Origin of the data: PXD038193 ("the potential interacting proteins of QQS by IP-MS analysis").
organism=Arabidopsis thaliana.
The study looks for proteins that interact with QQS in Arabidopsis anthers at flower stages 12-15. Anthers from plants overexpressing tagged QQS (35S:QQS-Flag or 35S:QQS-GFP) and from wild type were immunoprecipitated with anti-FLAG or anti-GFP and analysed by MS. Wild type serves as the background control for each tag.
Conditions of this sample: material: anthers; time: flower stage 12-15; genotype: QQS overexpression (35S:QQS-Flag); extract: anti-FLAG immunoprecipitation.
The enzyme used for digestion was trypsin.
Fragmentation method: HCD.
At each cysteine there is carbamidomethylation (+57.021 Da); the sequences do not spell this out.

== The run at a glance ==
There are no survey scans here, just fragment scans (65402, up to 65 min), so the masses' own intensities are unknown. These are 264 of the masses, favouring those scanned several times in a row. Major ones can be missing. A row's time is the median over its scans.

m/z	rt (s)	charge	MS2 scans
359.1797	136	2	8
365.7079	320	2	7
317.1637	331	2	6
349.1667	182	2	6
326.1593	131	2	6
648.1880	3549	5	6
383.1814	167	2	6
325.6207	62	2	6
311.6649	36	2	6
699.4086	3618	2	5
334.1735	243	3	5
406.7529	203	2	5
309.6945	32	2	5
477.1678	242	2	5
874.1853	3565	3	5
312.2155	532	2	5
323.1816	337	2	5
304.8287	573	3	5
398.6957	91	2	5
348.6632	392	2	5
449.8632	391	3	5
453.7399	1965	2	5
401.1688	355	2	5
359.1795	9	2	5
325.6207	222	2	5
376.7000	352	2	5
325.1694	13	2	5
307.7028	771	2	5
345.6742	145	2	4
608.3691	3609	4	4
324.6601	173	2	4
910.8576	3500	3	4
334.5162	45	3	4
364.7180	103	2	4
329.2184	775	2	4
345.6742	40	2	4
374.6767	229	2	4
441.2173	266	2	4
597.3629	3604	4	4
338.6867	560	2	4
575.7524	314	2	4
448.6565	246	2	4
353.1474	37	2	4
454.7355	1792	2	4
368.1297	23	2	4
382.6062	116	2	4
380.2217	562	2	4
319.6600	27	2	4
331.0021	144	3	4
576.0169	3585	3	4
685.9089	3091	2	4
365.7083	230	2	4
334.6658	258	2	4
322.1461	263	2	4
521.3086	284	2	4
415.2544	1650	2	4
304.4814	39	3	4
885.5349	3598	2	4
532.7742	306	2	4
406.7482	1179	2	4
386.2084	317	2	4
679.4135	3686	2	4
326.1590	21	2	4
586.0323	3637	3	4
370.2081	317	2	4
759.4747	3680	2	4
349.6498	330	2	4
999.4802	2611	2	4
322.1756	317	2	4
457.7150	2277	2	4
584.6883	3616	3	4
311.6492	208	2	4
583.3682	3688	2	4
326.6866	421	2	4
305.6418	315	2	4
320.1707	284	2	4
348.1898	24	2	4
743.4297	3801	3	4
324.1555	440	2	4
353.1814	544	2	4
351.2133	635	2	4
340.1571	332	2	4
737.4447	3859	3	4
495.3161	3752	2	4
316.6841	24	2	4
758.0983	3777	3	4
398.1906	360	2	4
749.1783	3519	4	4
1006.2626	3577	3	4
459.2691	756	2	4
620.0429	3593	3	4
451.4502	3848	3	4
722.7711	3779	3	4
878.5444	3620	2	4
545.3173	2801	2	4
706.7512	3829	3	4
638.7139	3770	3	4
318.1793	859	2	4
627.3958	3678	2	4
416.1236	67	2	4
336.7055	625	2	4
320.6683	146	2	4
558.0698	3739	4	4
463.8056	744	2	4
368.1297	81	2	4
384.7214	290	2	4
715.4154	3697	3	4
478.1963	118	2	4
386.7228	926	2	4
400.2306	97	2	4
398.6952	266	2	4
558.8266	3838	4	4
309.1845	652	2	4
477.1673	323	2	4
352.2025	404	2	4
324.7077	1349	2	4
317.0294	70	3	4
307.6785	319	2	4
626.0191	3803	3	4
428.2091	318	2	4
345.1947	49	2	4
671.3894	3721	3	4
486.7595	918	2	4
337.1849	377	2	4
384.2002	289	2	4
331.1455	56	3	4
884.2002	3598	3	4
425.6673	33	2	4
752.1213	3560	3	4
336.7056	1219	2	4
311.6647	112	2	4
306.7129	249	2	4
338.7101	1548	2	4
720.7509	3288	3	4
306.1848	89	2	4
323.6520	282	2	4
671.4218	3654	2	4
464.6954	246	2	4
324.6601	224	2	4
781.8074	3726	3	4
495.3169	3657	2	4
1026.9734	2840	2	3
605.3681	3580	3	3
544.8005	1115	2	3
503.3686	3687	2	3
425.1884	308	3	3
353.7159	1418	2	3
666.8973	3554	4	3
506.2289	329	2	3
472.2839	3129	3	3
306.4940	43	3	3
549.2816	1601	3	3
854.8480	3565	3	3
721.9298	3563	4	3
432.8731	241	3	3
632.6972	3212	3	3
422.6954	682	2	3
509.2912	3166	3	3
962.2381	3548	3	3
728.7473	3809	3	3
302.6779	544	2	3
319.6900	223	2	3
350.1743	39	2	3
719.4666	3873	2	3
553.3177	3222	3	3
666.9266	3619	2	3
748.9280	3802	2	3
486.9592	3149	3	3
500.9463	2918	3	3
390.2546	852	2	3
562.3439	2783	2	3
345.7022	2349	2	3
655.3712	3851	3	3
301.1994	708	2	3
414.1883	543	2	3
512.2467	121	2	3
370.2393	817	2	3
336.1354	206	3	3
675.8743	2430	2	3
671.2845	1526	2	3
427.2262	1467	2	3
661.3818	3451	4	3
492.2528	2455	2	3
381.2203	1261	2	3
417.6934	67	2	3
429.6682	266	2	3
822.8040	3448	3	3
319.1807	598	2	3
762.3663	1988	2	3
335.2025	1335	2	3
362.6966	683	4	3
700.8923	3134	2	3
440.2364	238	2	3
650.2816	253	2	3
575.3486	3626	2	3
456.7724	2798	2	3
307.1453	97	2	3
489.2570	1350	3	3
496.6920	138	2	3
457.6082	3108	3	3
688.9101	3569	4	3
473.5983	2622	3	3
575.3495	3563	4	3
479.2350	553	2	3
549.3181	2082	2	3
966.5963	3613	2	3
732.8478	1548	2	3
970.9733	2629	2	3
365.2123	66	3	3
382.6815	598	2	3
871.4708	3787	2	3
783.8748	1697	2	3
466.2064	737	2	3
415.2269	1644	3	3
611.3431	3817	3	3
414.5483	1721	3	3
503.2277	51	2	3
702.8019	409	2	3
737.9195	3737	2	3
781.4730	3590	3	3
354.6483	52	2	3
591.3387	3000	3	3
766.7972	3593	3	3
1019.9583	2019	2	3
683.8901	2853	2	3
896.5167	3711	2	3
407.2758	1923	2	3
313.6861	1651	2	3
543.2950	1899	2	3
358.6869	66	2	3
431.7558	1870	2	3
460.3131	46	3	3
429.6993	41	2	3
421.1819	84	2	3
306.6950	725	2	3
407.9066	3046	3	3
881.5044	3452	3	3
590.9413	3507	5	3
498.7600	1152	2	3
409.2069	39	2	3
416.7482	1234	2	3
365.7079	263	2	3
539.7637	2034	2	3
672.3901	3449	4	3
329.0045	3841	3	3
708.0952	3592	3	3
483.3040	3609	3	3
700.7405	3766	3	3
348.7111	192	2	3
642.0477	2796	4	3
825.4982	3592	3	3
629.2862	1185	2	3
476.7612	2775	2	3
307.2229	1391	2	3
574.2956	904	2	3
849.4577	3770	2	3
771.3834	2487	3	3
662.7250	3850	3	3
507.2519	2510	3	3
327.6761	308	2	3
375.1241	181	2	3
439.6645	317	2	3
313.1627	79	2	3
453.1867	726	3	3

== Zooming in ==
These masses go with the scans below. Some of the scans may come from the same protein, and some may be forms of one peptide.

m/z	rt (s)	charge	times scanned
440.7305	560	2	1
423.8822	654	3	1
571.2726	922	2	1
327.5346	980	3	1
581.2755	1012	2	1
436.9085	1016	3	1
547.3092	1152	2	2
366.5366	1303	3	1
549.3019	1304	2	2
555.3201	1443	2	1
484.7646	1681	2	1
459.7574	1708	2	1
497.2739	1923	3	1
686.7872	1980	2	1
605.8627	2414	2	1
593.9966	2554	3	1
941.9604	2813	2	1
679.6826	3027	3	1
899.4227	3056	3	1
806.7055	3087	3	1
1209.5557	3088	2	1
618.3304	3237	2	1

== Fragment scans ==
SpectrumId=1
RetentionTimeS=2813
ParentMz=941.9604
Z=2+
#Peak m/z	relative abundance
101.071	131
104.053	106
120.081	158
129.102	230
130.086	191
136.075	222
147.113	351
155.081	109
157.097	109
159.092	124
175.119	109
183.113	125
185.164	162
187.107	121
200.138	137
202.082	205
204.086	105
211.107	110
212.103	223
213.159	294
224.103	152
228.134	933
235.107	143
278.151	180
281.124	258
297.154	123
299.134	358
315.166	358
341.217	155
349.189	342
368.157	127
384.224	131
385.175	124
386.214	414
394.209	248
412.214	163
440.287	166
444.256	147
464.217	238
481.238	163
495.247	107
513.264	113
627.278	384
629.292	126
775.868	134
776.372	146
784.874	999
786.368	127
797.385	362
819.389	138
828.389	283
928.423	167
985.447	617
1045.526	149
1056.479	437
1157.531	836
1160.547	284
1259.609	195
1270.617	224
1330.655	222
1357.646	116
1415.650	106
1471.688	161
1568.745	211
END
Top hit: INSPGGSITAGMGIYDAMK
ID confidence: very strong
Interpreted peaks: 104.05 is immonium M, 129.10 is y1-H2O, 130.09 is y1-NH3, 136.08 is immonium Y, 147.11 is y1, 155.08 is internal-PG, 200.14 is a2, 202.08 is internal-NS, 211.11 is b2-NH3, 212.10 is internal-PGG, 228.13 is b2, 278.15 is y2, 281.12 is internal-NSP-H2O, 297.15 is b3-H2O, 299.13 is internal-NSP, 315.17 is b3, 349.19 is y3, 384.22 is a4, 394.21 is b4-H2O, 412.21 is b4, 464.22 is y4, 513.26 is internal-PGGSIT, 627.28 is y5, 775.87 is y16-H2O++, 776.37 is y16-H2O++ isotope, 784.87 is y16++, 797.39 is y7, 819.39 is y17-H2O++, 828.39 is y17++, 928.42 is y8, 985.45 is y9, 1056.48 is y10, 1157.53 is y11, 1270.62 is y12, 1357.65 is y13, 1471.69 is y15, 1568.75 is y16

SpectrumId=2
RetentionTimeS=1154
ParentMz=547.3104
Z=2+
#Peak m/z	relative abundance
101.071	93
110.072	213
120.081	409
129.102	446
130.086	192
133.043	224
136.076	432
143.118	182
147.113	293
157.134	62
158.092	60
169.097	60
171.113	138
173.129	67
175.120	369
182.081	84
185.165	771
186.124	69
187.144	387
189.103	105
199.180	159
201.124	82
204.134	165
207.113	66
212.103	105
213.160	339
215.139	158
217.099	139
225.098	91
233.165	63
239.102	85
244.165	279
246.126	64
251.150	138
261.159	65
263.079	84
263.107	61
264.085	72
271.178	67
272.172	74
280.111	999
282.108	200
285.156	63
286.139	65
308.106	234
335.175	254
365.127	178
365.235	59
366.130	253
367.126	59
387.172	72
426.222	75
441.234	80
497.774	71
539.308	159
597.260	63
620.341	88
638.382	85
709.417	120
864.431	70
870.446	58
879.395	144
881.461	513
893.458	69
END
Top hit: VLGDAVLNHR
ID confidence: very strong
Interpreted peaks: 110.07 is immonium H, 158.09 is y1-NH3, 175.12 is y1, 185.17 is a2, 213.16 is b2, 286.14 is internal-LGD, 426.22 is y3, 441.23 is y8++, 497.77 is y9++, 539.31 is y4, 638.38 is y5, 709.42 is y6, 864.43 is y8-NH3, 881.46 is y8

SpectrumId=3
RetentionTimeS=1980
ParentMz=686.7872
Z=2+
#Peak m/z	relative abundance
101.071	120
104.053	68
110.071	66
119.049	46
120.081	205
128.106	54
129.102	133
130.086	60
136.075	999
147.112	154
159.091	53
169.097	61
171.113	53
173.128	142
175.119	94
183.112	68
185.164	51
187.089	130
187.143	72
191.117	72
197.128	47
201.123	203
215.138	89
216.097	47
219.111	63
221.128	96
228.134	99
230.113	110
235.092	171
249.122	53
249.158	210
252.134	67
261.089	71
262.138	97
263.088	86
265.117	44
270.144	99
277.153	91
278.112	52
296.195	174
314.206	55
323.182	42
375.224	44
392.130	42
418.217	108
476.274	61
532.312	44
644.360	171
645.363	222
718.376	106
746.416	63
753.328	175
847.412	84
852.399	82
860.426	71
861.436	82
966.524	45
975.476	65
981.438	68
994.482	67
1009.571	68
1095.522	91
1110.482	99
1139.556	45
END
Top hit: MMEEVGYDGWR
ID confidence: strong
Interpreted peaks: 104.05 is immonium M, 136.08 is immonium Y, 159.09 is immonium W, 175.12 is y1, 235.09 is a2, 263.09 is b2, 392.13 is b3, 418.22 is y3, 753.33 is y6, 852.40 is y7, 981.44 is y8, 1110.48 is y9

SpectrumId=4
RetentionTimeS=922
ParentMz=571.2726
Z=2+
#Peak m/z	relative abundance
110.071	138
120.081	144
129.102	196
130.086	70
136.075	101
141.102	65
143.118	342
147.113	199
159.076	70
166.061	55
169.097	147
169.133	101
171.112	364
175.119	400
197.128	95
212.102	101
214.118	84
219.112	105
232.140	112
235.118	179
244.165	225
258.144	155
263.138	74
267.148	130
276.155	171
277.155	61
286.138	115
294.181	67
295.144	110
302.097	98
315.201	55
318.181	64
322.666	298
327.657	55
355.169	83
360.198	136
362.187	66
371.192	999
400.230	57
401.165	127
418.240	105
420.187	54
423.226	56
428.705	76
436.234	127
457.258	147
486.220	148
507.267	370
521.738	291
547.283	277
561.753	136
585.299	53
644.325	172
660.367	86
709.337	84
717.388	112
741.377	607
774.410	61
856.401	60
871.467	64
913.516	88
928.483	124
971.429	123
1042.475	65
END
Top hit: VADDPHFQGR
ID confidence: very strong
Interpreted peaks: 110.07 is immonium H, 120.08 is immonium F, 143.12 is a2, 171.11 is b2, 175.12 is y1, 232.14 is y2, 235.12 is internal-PH, 258.14 is a3, 286.14 is b3, 302.10 is internal-ADD, 322.67 is y5++, 360.20 is y3, 371.19 is y6++, 401.17 is b4, 428.71 is y7++, 486.22 is y8++, 507.27 is y4, 521.74 is y9++, 644.33 is y5, 741.38 is y6, 856.40 is y7, 971.43 is y8, 1042.48 is y9

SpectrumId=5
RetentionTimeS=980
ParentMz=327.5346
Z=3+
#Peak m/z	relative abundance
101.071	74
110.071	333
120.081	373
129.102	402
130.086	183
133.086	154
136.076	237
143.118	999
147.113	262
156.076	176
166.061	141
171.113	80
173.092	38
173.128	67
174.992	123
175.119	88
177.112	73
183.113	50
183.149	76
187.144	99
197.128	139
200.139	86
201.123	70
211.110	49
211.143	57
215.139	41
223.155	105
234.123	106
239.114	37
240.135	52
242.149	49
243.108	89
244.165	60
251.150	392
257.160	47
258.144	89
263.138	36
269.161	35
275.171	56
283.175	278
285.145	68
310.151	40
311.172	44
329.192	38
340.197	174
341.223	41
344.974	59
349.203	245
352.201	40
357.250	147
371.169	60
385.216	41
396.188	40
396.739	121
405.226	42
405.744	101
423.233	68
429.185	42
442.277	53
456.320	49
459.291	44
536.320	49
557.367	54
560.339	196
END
Top hit: GILHTALQK
ID confidence: very strong
Interpreted peaks: 101.07 is immonium Q, 110.07 is immonium H, 129.10 is y1-H2O, 130.09 is y1-NH3, 143.12 is a2, 147.11 is y1, 171.11 is b2, 257.16 is y2-H2O, 258.14 is y2-NH3, 275.17 is y2, 310.15 is internal-HTA, 340.20 is y6-H2O++, 349.20 is y6++, 396.74 is y7-H2O++, 405.74 is y7++, 423.23 is internal-LHTA, 459.29 is y4, 560.34 is y5

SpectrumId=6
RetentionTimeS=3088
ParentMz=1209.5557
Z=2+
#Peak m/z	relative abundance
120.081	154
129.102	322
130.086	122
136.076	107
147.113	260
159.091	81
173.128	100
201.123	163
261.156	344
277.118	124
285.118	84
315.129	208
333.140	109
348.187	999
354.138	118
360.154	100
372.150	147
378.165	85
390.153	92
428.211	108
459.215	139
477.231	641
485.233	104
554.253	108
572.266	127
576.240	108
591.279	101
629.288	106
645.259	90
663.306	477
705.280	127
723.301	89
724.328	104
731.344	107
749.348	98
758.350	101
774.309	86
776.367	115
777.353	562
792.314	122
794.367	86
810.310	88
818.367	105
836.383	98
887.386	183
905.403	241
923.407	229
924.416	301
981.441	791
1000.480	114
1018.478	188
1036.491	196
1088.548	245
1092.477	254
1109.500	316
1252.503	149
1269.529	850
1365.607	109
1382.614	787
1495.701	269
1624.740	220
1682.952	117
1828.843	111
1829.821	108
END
Top hit: ISSGTGSGFEILCQGFNWESNK
ID confidence: very strong
Interpreted peaks: 120.08 is immonium F, 129.10 is y1-H2O, 130.09 is y1-NH3, 147.11 is y1, 159.09 is immonium W, 173.13 is a2, 201.12 is b2, 261.16 is y2, 277.12 is internal-FE, 333.14 is internal-SSGT, 348.19 is y3, 428.21 is b5-H2O, 459.22 is y4-H2O, 477.23 is y4, 485.23 is b6-H2O, 572.27 is b7-H2O, 629.29 is b8-H2O, 663.31 is y5, 777.35 is y6, 794.37 is b9, 905.40 is b10-H2O, 923.41 is b10, 924.42 is y7, 981.44 is y8, 1018.48 is b11-H2O, 1036.49 is b11, 1092.48 is y9-NH3, 1109.50 is y9, 1252.50 is y10-NH3, 1269.53 is y10, 1382.61 is y11, 1495.70 is y12, 1624.74 is y13, 1828.84 is y15

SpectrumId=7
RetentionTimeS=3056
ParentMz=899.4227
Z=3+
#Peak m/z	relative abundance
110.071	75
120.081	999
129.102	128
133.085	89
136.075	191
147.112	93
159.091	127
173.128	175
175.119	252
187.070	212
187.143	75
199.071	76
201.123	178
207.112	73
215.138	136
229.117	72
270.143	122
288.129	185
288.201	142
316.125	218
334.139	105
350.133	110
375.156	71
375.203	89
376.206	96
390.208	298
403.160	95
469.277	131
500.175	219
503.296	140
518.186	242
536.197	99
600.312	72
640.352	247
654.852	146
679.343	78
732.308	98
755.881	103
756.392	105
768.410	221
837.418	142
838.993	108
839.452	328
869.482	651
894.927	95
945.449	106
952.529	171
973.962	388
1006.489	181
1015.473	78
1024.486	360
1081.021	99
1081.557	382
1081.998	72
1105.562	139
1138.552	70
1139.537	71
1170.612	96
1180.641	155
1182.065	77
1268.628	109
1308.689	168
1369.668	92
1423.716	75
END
Top hit: EGFSDLTGTDYSDGAVELAQHLSQR
ID confidence: very strong
Interpreted peaks: 110.07 is immonium H, 120.08 is immonium F, 136.08 is immonium Y, 173.13 is internal-LS-CO, 175.12 is y1, 187.07 is b2, 187.14 is internal-LT-CO, 201.12 is internal-LS, 215.14 is internal-LT, 229.12 is internal-DL, 316.13 is b3-H2O, 334.14 is b3, 350.13 is internal-FSD, 390.21 is y3, 403.16 is b4-H2O, 503.30 is y4, 518.19 is b5-H2O, 536.20 is b5, 640.35 is y5, 654.85 is y12++, 755.88 is y14++, 768.41 is y6, 837.42 is y15++, 839.45 is y7, 894.93 is y16++, 945.45 is y17++, 952.53 is y8, 973.96 is y18++, 1015.47 is y19-H2O++, 1024.49 is y19++, 1081.02 is y20++, 1138.55 is y21++, 1180.64 is y10, 1182.07 is y22++, 1308.69 is y12, 1423.72 is y13

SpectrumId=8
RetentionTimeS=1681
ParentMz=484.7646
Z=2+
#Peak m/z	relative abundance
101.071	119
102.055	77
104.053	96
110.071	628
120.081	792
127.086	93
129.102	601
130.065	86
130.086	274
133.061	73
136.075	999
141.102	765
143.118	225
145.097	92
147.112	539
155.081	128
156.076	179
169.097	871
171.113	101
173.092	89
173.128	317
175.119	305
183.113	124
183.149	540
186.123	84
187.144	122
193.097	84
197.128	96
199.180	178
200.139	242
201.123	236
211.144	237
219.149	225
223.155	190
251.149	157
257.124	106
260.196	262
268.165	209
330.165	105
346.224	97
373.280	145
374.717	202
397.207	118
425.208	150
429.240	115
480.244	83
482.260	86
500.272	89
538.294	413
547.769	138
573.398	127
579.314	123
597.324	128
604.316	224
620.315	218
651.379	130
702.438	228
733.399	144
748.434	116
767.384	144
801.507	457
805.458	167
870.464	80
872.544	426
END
Top hit: YGPILSYR
ID confidence: very strong
Interpreted peaks: 136.08 is immonium Y, 175.12 is y1, 193.10 is a2, 374.72 is y6++, 425.21 is y3, 538.29 is y4, 651.38 is y5, 748.43 is y6, 805.46 is y7

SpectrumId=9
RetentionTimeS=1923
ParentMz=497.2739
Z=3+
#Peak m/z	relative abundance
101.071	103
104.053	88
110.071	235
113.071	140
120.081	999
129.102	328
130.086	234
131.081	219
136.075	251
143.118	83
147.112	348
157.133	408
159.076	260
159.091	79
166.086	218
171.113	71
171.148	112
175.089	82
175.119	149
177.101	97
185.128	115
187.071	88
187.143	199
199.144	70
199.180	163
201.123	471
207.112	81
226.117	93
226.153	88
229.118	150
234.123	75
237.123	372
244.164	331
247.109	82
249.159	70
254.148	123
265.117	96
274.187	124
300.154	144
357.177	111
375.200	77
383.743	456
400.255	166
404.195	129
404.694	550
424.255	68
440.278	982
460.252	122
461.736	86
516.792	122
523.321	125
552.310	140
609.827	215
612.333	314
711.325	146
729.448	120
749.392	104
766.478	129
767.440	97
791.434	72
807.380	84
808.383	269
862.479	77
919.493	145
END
Top hit: GTLDAIGLHPDGPVK
ID confidence: very strong
Interpreted peaks: 110.07 is immonium H, 129.10 is y1-H2O, 130.09 is y1-NH3, 131.08 is a2, 147.11 is y1, 159.08 is b2, 244.16 is a3, 254.15 is b3-H2O, 300.15 is internal-LDA, 357.18 is internal-DAIG, 375.20 is y7++, 400.26 is y4, 460.25 is y9++, 516.79 is y10++, 552.31 is y11++, 609.83 is y12++, 612.33 is y6, 749.39 is y7, 862.48 is y8, 919.49 is y9

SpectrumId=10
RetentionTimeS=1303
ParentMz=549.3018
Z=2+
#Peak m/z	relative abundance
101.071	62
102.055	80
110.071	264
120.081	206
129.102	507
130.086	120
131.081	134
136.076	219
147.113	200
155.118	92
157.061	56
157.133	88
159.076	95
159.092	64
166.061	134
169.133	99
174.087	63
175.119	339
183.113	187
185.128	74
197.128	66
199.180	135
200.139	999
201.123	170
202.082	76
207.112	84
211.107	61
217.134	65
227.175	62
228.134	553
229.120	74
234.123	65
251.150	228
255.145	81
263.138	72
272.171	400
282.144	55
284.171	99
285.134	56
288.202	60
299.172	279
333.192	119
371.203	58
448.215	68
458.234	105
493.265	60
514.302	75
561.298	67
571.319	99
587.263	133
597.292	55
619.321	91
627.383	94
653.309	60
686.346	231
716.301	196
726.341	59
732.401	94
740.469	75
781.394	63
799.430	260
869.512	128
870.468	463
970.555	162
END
Top hit: NLAIDISSHK
ID confidence: very strong
Interpreted peaks: 110.07 is immonium H, 129.10 is y1-H2O, 130.09 is y1-NH3, 147.11 is y1, 200.14 is a2, 211.11 is b2-NH3, 228.13 is b2, 282.14 is b3-NH3, 284.17 is y2, 299.17 is b3, 371.20 is y3, 458.23 is y4, 571.32 is y5, 686.35 is y6, 799.43 is y7, 870.47 is y8
Probable co-eluting peptide: MRPSDEPVLTHSFK, 3+, precursor 548.61. Ions: 587.26 is b5, 619.32 is y5, 716.30 is b6, 732.40 is y6

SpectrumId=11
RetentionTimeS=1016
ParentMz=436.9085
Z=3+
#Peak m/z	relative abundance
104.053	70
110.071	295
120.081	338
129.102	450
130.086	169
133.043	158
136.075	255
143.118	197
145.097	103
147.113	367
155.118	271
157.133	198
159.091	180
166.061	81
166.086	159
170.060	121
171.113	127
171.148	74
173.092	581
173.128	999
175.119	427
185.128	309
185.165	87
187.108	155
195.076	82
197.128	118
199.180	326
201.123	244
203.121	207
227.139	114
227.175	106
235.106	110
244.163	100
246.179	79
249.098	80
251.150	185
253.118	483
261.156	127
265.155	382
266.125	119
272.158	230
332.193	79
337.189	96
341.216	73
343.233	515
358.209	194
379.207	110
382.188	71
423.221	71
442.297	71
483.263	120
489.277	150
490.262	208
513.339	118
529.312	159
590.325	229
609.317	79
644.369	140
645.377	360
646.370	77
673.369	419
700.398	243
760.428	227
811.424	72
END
Top hit: VMIHQPLGTAGGK
ID confidence: very strong
Interpreted peaks: 104.05 is immonium M, 110.07 is immonium H, 129.10 is y1-H2O, 130.09 is y1-NH3, 147.11 is y1, 187.11 is y2-NH3, 203.12 is a2, 261.16 is y3, 332.19 is y4, 483.26 is y10++, 490.26 is y6, 609.32 is b5, 700.40 is y8, 811.42 is y9-NH3

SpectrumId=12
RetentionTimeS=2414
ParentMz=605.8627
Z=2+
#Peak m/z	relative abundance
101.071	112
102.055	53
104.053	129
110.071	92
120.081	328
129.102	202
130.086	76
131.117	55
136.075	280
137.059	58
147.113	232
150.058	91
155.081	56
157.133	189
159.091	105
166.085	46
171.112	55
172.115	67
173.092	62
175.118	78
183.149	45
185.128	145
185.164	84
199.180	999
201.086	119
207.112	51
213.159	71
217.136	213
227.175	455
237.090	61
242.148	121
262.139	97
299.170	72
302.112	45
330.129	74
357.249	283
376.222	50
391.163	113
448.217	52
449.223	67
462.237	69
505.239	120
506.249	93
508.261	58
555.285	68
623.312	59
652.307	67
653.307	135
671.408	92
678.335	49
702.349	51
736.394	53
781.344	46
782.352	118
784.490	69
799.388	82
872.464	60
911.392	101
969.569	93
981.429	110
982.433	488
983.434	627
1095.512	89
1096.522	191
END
Top hit: GALGQLSNIPLK
ID confidence: strong
Interpreted peaks: 101.07 is a2, 129.10 is y1-H2O, 130.09 is y1-NH3, 147.11 is y1, 242.15 is b3, 299.17 is b4, 357.25 is y3, 671.41 is y6, 784.49 is y7, 969.57 is y9

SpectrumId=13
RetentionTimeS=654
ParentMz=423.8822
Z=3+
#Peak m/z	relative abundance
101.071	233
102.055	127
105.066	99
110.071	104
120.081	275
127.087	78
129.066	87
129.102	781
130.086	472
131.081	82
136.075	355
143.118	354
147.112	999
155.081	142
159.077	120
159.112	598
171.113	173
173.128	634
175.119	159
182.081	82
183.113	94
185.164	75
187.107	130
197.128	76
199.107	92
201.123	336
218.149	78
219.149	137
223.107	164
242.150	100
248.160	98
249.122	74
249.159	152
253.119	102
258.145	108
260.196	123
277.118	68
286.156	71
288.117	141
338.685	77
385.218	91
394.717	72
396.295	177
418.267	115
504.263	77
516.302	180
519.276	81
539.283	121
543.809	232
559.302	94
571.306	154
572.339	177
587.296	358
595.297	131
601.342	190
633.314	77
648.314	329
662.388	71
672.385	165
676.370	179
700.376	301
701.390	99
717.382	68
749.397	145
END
Top hit: TDKEVSASGFTK
ID confidence: strong
Interpreted peaks: 102.06 is immonium E, 120.08 is immonium F, 129.10 is y1-H2O, 130.09 is y1-NH3, 147.11 is y1, 248.16 is y2, 539.28 is y5

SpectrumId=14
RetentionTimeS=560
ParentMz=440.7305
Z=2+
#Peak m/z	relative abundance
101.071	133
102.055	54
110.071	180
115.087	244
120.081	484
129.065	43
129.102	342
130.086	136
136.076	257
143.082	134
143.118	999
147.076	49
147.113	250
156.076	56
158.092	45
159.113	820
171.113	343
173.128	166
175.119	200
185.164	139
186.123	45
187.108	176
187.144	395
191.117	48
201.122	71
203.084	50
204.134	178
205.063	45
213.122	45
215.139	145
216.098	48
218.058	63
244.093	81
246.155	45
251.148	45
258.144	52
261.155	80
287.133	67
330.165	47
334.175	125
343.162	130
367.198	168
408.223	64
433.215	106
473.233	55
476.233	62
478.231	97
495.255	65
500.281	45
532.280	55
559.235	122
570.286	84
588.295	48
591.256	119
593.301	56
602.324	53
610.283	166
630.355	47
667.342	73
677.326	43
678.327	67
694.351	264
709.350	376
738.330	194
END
Top hit: SVTGQFNK
ID confidence: strong
Competing matches: AVVDQYGK as its M+1 isotope (very weak)
Interpreted peaks (top candidate): 101.07 is immonium Q, 120.08 is immonium F, 129.10 is y1-H2O, 130.09 is y1-NH3, 147.11 is y1, 159.11 is a2, 187.11 is b2, 258.14 is internal-VTG, 261.16 is y2, 287.13 is internal-TGQ, 408.22 is y3, 473.23 is b5, 593.30 is y5, 677.33 is y6-NH3, 694.35 is y6

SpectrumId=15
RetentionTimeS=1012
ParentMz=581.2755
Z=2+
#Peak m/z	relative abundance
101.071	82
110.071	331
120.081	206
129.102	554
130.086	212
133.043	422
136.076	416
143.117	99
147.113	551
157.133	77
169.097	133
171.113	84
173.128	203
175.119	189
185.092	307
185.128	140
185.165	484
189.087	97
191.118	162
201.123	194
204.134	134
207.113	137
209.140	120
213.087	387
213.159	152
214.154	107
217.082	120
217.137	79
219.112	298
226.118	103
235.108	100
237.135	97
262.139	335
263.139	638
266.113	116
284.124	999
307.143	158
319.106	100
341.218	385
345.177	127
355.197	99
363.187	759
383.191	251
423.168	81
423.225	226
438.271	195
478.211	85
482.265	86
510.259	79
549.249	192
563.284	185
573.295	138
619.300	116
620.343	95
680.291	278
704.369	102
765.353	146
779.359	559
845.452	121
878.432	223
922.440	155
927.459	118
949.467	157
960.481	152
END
Top hit: DPAVVMADSEK
ID confidence: very strong
Interpreted peaks: 129.10 is y1-H2O, 130.09 is y1-NH3, 147.11 is y1, 185.09 is a2, 213.09 is b2, 266.11 is b3-H2O, 284.12 is b3, 345.18 is y3-H2O, 355.20 is a4, 363.19 is y3, 383.19 is b4, 478.21 is y4, 482.27 is b5, 549.25 is y5, 680.29 is y6, 779.36 is y7, 878.43 is y8, 949.47 is y9

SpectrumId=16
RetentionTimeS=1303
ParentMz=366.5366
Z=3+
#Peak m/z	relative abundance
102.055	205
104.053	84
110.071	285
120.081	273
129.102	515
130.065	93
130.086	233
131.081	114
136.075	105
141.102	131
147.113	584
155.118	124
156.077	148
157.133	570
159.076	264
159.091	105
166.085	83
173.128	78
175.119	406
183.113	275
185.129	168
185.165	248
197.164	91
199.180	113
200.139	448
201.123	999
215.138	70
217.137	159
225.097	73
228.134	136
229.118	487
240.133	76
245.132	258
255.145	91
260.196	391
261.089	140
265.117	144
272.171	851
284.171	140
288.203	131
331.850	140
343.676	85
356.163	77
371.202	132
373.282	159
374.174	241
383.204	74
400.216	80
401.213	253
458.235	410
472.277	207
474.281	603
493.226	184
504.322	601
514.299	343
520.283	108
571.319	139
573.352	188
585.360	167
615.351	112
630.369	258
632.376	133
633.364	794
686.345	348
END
The same neutral mass as scan 10, in a different charge state and at about the same time. The peaks in common include scan 10's b2, y1, y2, y3, y4, y5 and y6.
Top hit: NLAIDISSHK
ID confidence: very strong
Interpreted peaks: 110.07 is immonium H, 129.10 is y1-H2O, 130.09 is y1-NH3, 147.11 is y1, 200.14 is a2, 228.13 is b2, 284.17 is y2, 343.68 is y6++, 371.20 is y3, 400.22 is y7++, 458.24 is y4, 571.32 is y5, 686.35 is y6

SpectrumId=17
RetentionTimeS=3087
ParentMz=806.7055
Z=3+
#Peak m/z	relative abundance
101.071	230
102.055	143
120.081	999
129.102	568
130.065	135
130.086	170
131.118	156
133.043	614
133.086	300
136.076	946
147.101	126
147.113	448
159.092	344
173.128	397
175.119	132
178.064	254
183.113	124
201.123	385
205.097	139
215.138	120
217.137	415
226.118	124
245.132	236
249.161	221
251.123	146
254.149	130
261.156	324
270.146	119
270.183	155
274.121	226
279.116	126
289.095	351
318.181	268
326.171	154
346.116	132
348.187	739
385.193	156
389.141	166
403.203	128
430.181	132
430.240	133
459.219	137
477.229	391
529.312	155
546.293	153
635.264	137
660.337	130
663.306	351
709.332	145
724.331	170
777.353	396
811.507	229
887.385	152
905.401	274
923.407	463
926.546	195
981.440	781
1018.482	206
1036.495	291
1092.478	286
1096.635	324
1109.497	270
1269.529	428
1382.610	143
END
The same neutral mass as scan 6, in a different charge state and at about the same time. Shared peaks include that scan's y3, y4, y5, y6, y8, y9, y10 and y11.
Top hit: ISSGTGSGFEILCQGFNWESNK
ID confidence: very strong
Interpreted peaks: 101.07 is immonium Q, 102.06 is immonium E, 120.08 is immonium F, 129.10 is y1-H2O, 130.09 is y1-NH3, 133.04 is immonium C(cam), 147.11 is y1, 159.09 is immonium W, 173.13 is a2, 183.11 is b2-H2O, 201.12 is b2, 205.10 is internal-GF, 261.16 is y2, 270.15 is b3-H2O, 274.12 is internal-LC, 289.10 is internal-CQ, 346.12 is internal-CQG, 348.19 is y3, 459.22 is y4-H2O, 477.23 is y4, 635.26 is y10++, 663.31 is y5, 777.35 is y6, 905.40 is b10-H2O, 923.41 is b10, 981.44 is y8, 1018.48 is b11-H2O, 1036.50 is b11, 1092.48 is y9-NH3, 1109.50 is y9, 1269.53 is y10, 1382.61 is y11

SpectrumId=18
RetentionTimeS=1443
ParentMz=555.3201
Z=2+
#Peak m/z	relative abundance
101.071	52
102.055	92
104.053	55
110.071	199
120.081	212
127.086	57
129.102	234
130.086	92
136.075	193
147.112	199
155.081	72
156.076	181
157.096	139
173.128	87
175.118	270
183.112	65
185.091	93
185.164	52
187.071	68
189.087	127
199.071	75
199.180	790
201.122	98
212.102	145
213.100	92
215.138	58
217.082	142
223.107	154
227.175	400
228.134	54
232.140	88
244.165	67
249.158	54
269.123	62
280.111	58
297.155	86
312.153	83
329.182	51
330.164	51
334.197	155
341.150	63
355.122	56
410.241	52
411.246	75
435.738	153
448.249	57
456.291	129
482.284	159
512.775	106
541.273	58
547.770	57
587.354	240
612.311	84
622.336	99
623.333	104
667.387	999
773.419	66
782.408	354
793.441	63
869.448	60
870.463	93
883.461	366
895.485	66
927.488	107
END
Top hit: LLTDPNPALR
ID confidence: very strong
Interpreted peaks: 175.12 is y1, 199.18 is a2, 227.18 is b2, 312.15 is internal-LTD-H2O, 330.16 is internal-LTD, 334.20 is y6++, 456.29 is y4, 667.39 is y6, 782.41 is y7, 883.46 is y8

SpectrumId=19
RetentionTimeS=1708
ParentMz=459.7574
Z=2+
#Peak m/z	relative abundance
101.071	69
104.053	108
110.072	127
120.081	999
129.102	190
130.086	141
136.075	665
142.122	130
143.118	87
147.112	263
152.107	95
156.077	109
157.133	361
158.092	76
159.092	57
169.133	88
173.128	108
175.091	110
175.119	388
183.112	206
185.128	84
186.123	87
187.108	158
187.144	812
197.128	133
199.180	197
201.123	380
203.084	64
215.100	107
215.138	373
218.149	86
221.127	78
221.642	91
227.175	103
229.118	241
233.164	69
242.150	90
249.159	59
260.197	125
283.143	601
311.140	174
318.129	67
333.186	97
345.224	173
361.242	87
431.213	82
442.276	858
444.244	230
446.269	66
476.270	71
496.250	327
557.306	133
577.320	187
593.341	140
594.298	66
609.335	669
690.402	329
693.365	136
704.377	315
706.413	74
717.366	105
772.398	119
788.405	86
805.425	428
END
Top hit: LDLTDTIK
ID confidence: strong
Interpreted peaks: 129.10 is y1-H2O, 130.09 is y1-NH3, 147.11 is y1, 201.12 is a2, 229.12 is b2, 260.20 is y2, 361.24 is y3, 476.27 is y4, 577.32 is y5, 690.40 is y6, 772.40 is b7, 788.41 is y7-NH3, 805.43 is y7

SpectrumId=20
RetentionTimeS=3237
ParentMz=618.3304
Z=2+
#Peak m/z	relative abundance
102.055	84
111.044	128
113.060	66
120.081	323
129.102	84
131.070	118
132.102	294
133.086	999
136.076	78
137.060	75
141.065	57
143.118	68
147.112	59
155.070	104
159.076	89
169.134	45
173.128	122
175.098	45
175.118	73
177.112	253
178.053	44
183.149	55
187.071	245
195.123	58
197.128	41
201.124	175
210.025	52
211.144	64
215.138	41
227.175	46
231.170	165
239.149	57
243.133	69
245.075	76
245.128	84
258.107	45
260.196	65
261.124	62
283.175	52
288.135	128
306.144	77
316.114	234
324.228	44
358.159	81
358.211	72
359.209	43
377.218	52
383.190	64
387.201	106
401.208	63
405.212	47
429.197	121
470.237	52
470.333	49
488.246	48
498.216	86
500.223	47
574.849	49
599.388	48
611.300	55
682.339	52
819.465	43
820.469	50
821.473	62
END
Top hit: ADELASLGFTVL
ID confidence: moderate
Interpreted peaks: 102.06 is immonium E, 120.08 is immonium F, 132.10 is y1, 159.08 is a2, 187.07 is b2, 231.17 is y2, 288.14 is internal-GFT-H2O, 306.14 is internal-GFT, 316.11 is b3, 358.16 is internal-DEL, 405.21 is internal-SLGF, 429.20 is b4, 682.34 is b7-H2O

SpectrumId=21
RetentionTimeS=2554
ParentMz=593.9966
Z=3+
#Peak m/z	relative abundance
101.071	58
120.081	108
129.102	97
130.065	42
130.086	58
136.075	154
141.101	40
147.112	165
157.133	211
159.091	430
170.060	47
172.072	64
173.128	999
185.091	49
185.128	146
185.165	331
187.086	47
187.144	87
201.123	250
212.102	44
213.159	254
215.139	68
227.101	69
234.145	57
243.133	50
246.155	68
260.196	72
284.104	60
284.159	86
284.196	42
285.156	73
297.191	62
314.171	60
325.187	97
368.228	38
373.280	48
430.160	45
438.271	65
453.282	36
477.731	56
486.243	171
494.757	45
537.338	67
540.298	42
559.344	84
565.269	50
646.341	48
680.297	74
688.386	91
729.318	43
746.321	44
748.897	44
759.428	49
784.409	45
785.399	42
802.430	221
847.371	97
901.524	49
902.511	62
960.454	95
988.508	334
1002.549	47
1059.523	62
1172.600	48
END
Top hit: LVAPGGILVITSCNHTK
ID confidence: very strong
Interpreted peaks: 129.10 is y1-H2O, 130.09 is y1-NH3, 147.11 is y1, 185.17 is a2, 213.16 is b2, 284.20 is b3, 438.27 is b5, 746.32 is y6, 748.90 is y14++, 784.41 is y15++, 847.37 is y7, 960.45 is y8, 1059.52 is y9, 1172.60 is y10
Probable co-eluting peptide: SIWNEADIIK, 2+, precursor 594.82. Ions: 201.12 is b2, 260.20 is y2, 373.28 is y3, 559.34 is y5, 688.39 is y6, 802.43 is y7, 988.51 is y8

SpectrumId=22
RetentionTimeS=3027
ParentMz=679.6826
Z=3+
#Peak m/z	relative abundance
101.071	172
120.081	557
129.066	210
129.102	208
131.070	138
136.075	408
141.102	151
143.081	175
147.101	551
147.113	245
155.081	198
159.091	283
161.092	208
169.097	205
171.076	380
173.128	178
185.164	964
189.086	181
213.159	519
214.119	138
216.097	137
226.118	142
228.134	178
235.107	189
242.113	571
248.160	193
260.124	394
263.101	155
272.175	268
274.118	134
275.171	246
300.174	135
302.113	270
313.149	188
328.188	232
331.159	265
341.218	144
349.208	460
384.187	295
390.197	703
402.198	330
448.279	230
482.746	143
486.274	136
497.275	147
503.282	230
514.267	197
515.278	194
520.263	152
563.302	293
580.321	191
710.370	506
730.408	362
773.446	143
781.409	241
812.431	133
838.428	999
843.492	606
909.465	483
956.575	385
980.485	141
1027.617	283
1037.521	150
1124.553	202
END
Top hit: IVDWINATSGAAGAFDVTTK
ID confidence: very strong
Interpreted peaks: 120.08 is immonium F, 129.10 is y1-H2O, 147.11 is y1, 159.09 is immonium W, 185.16 is a2, 213.16 is b2, 216.10 is internal-SGA, 242.11 is internal-ATS-H2O, 248.16 is y2, 260.12 is internal-ATS, 328.19 is b3, 349.21 is y3, 448.28 is y4, 514.27 is b4, 563.30 is y5, 710.37 is y6, 781.41 is y7, 812.43 is b7, 838.43 is y8, 909.47 is y9, 1037.52 is y11, 1124.55 is y12

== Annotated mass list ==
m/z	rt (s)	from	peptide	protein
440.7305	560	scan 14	SVTGQFNK	ABC1K1
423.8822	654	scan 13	TDKEVSASGFTK	AMY3
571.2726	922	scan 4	VADDPHFQGR	AMY3
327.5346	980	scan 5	GILHTALQK	AMY3
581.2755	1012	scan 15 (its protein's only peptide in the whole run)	DPAVVMADSEK	TSB2 (rests on one peptide)
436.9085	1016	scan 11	VMIHQPLGTAGGK	Protein-lysine N-methyltransferase AT9943_LOCUS4789 (A0A7G2E4J1)
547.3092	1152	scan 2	VLGDAVLNHR	AMY3
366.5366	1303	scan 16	NLAIDISSHK	AMY3
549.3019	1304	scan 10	NLAIDISSHK	AMY3
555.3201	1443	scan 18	LLTDPNPALR	ABC1K1
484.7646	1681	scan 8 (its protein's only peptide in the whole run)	YGPILSYR	CYP83A1 (rests on one peptide)
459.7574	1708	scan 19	LDLTDTIK	ABC1K1
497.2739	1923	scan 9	GTLDAIGLHPDGPVK	Protein-lysine N-methyltransferase AT9943_LOCUS4789 (A0A7G2E4J1)
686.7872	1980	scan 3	MMEEVGYDGWR	AMY3
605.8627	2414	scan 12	GALGQLSNIPLK	AMY3
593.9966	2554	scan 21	LVAPGGILVITSCNHTK	Protein-lysine N-methyltransferase AT9943_LOCUS4789 (A0A7G2E4J1)
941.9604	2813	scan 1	INSPGGSITAGMGIYDAMK	Protein-lysine N-methyltransferase AT9943_LOCUS4789 (A0A7G2E4J1)
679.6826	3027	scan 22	IVDWINATSGAAGAFDVTTK	AMY3
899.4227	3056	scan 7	EGFSDLTGTDYSDGAVELAQHLSQR	Protein-lysine N-methyltransferase AT9943_LOCUS4789 (A0A7G2E4J1)
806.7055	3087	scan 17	ISSGTGSGFEILCQGFNWESNK	AMY3
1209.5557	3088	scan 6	ISSGTGSGFEILCQGFNWESNK	AMY3
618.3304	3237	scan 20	ADELASLGFTVL (uncertain)	AMY3, if the peptide is right

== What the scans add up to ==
- Scans 1, 7, 9, 11 and 21: 5 peptides of Protein-lysine N-methyltransferase AT9943_LOCUS4789 (AT9943_LOCUS4789, A0A7G2E4J1). These scans cover residues 190-214, 243-257, 268-284, 444-462 and 500-512 of its 623 residues.
- Scans 2, 3, 4, 5, 6, 10, 12, 13, 16, 17 and 22: 9 peptides of Alpha-amylase 3, chloroplastic (AMY3, Q94A41). These scans cover residues 231-242, 407-418, 426-435, 487-508, 577-586, 612-621, 654-664 and 714-742 of its 887 residues. Scan 20 may belong here too.
- Scans 14, 18 and 19: 3 peptides of Protein ACTIVITY OF BC1 COMPLEX KINASE 1, chloroplastic (ABC1K1, Q8RWG1). These scans cover residues 490-497, 545-554 and 601-608 of its 682 residues.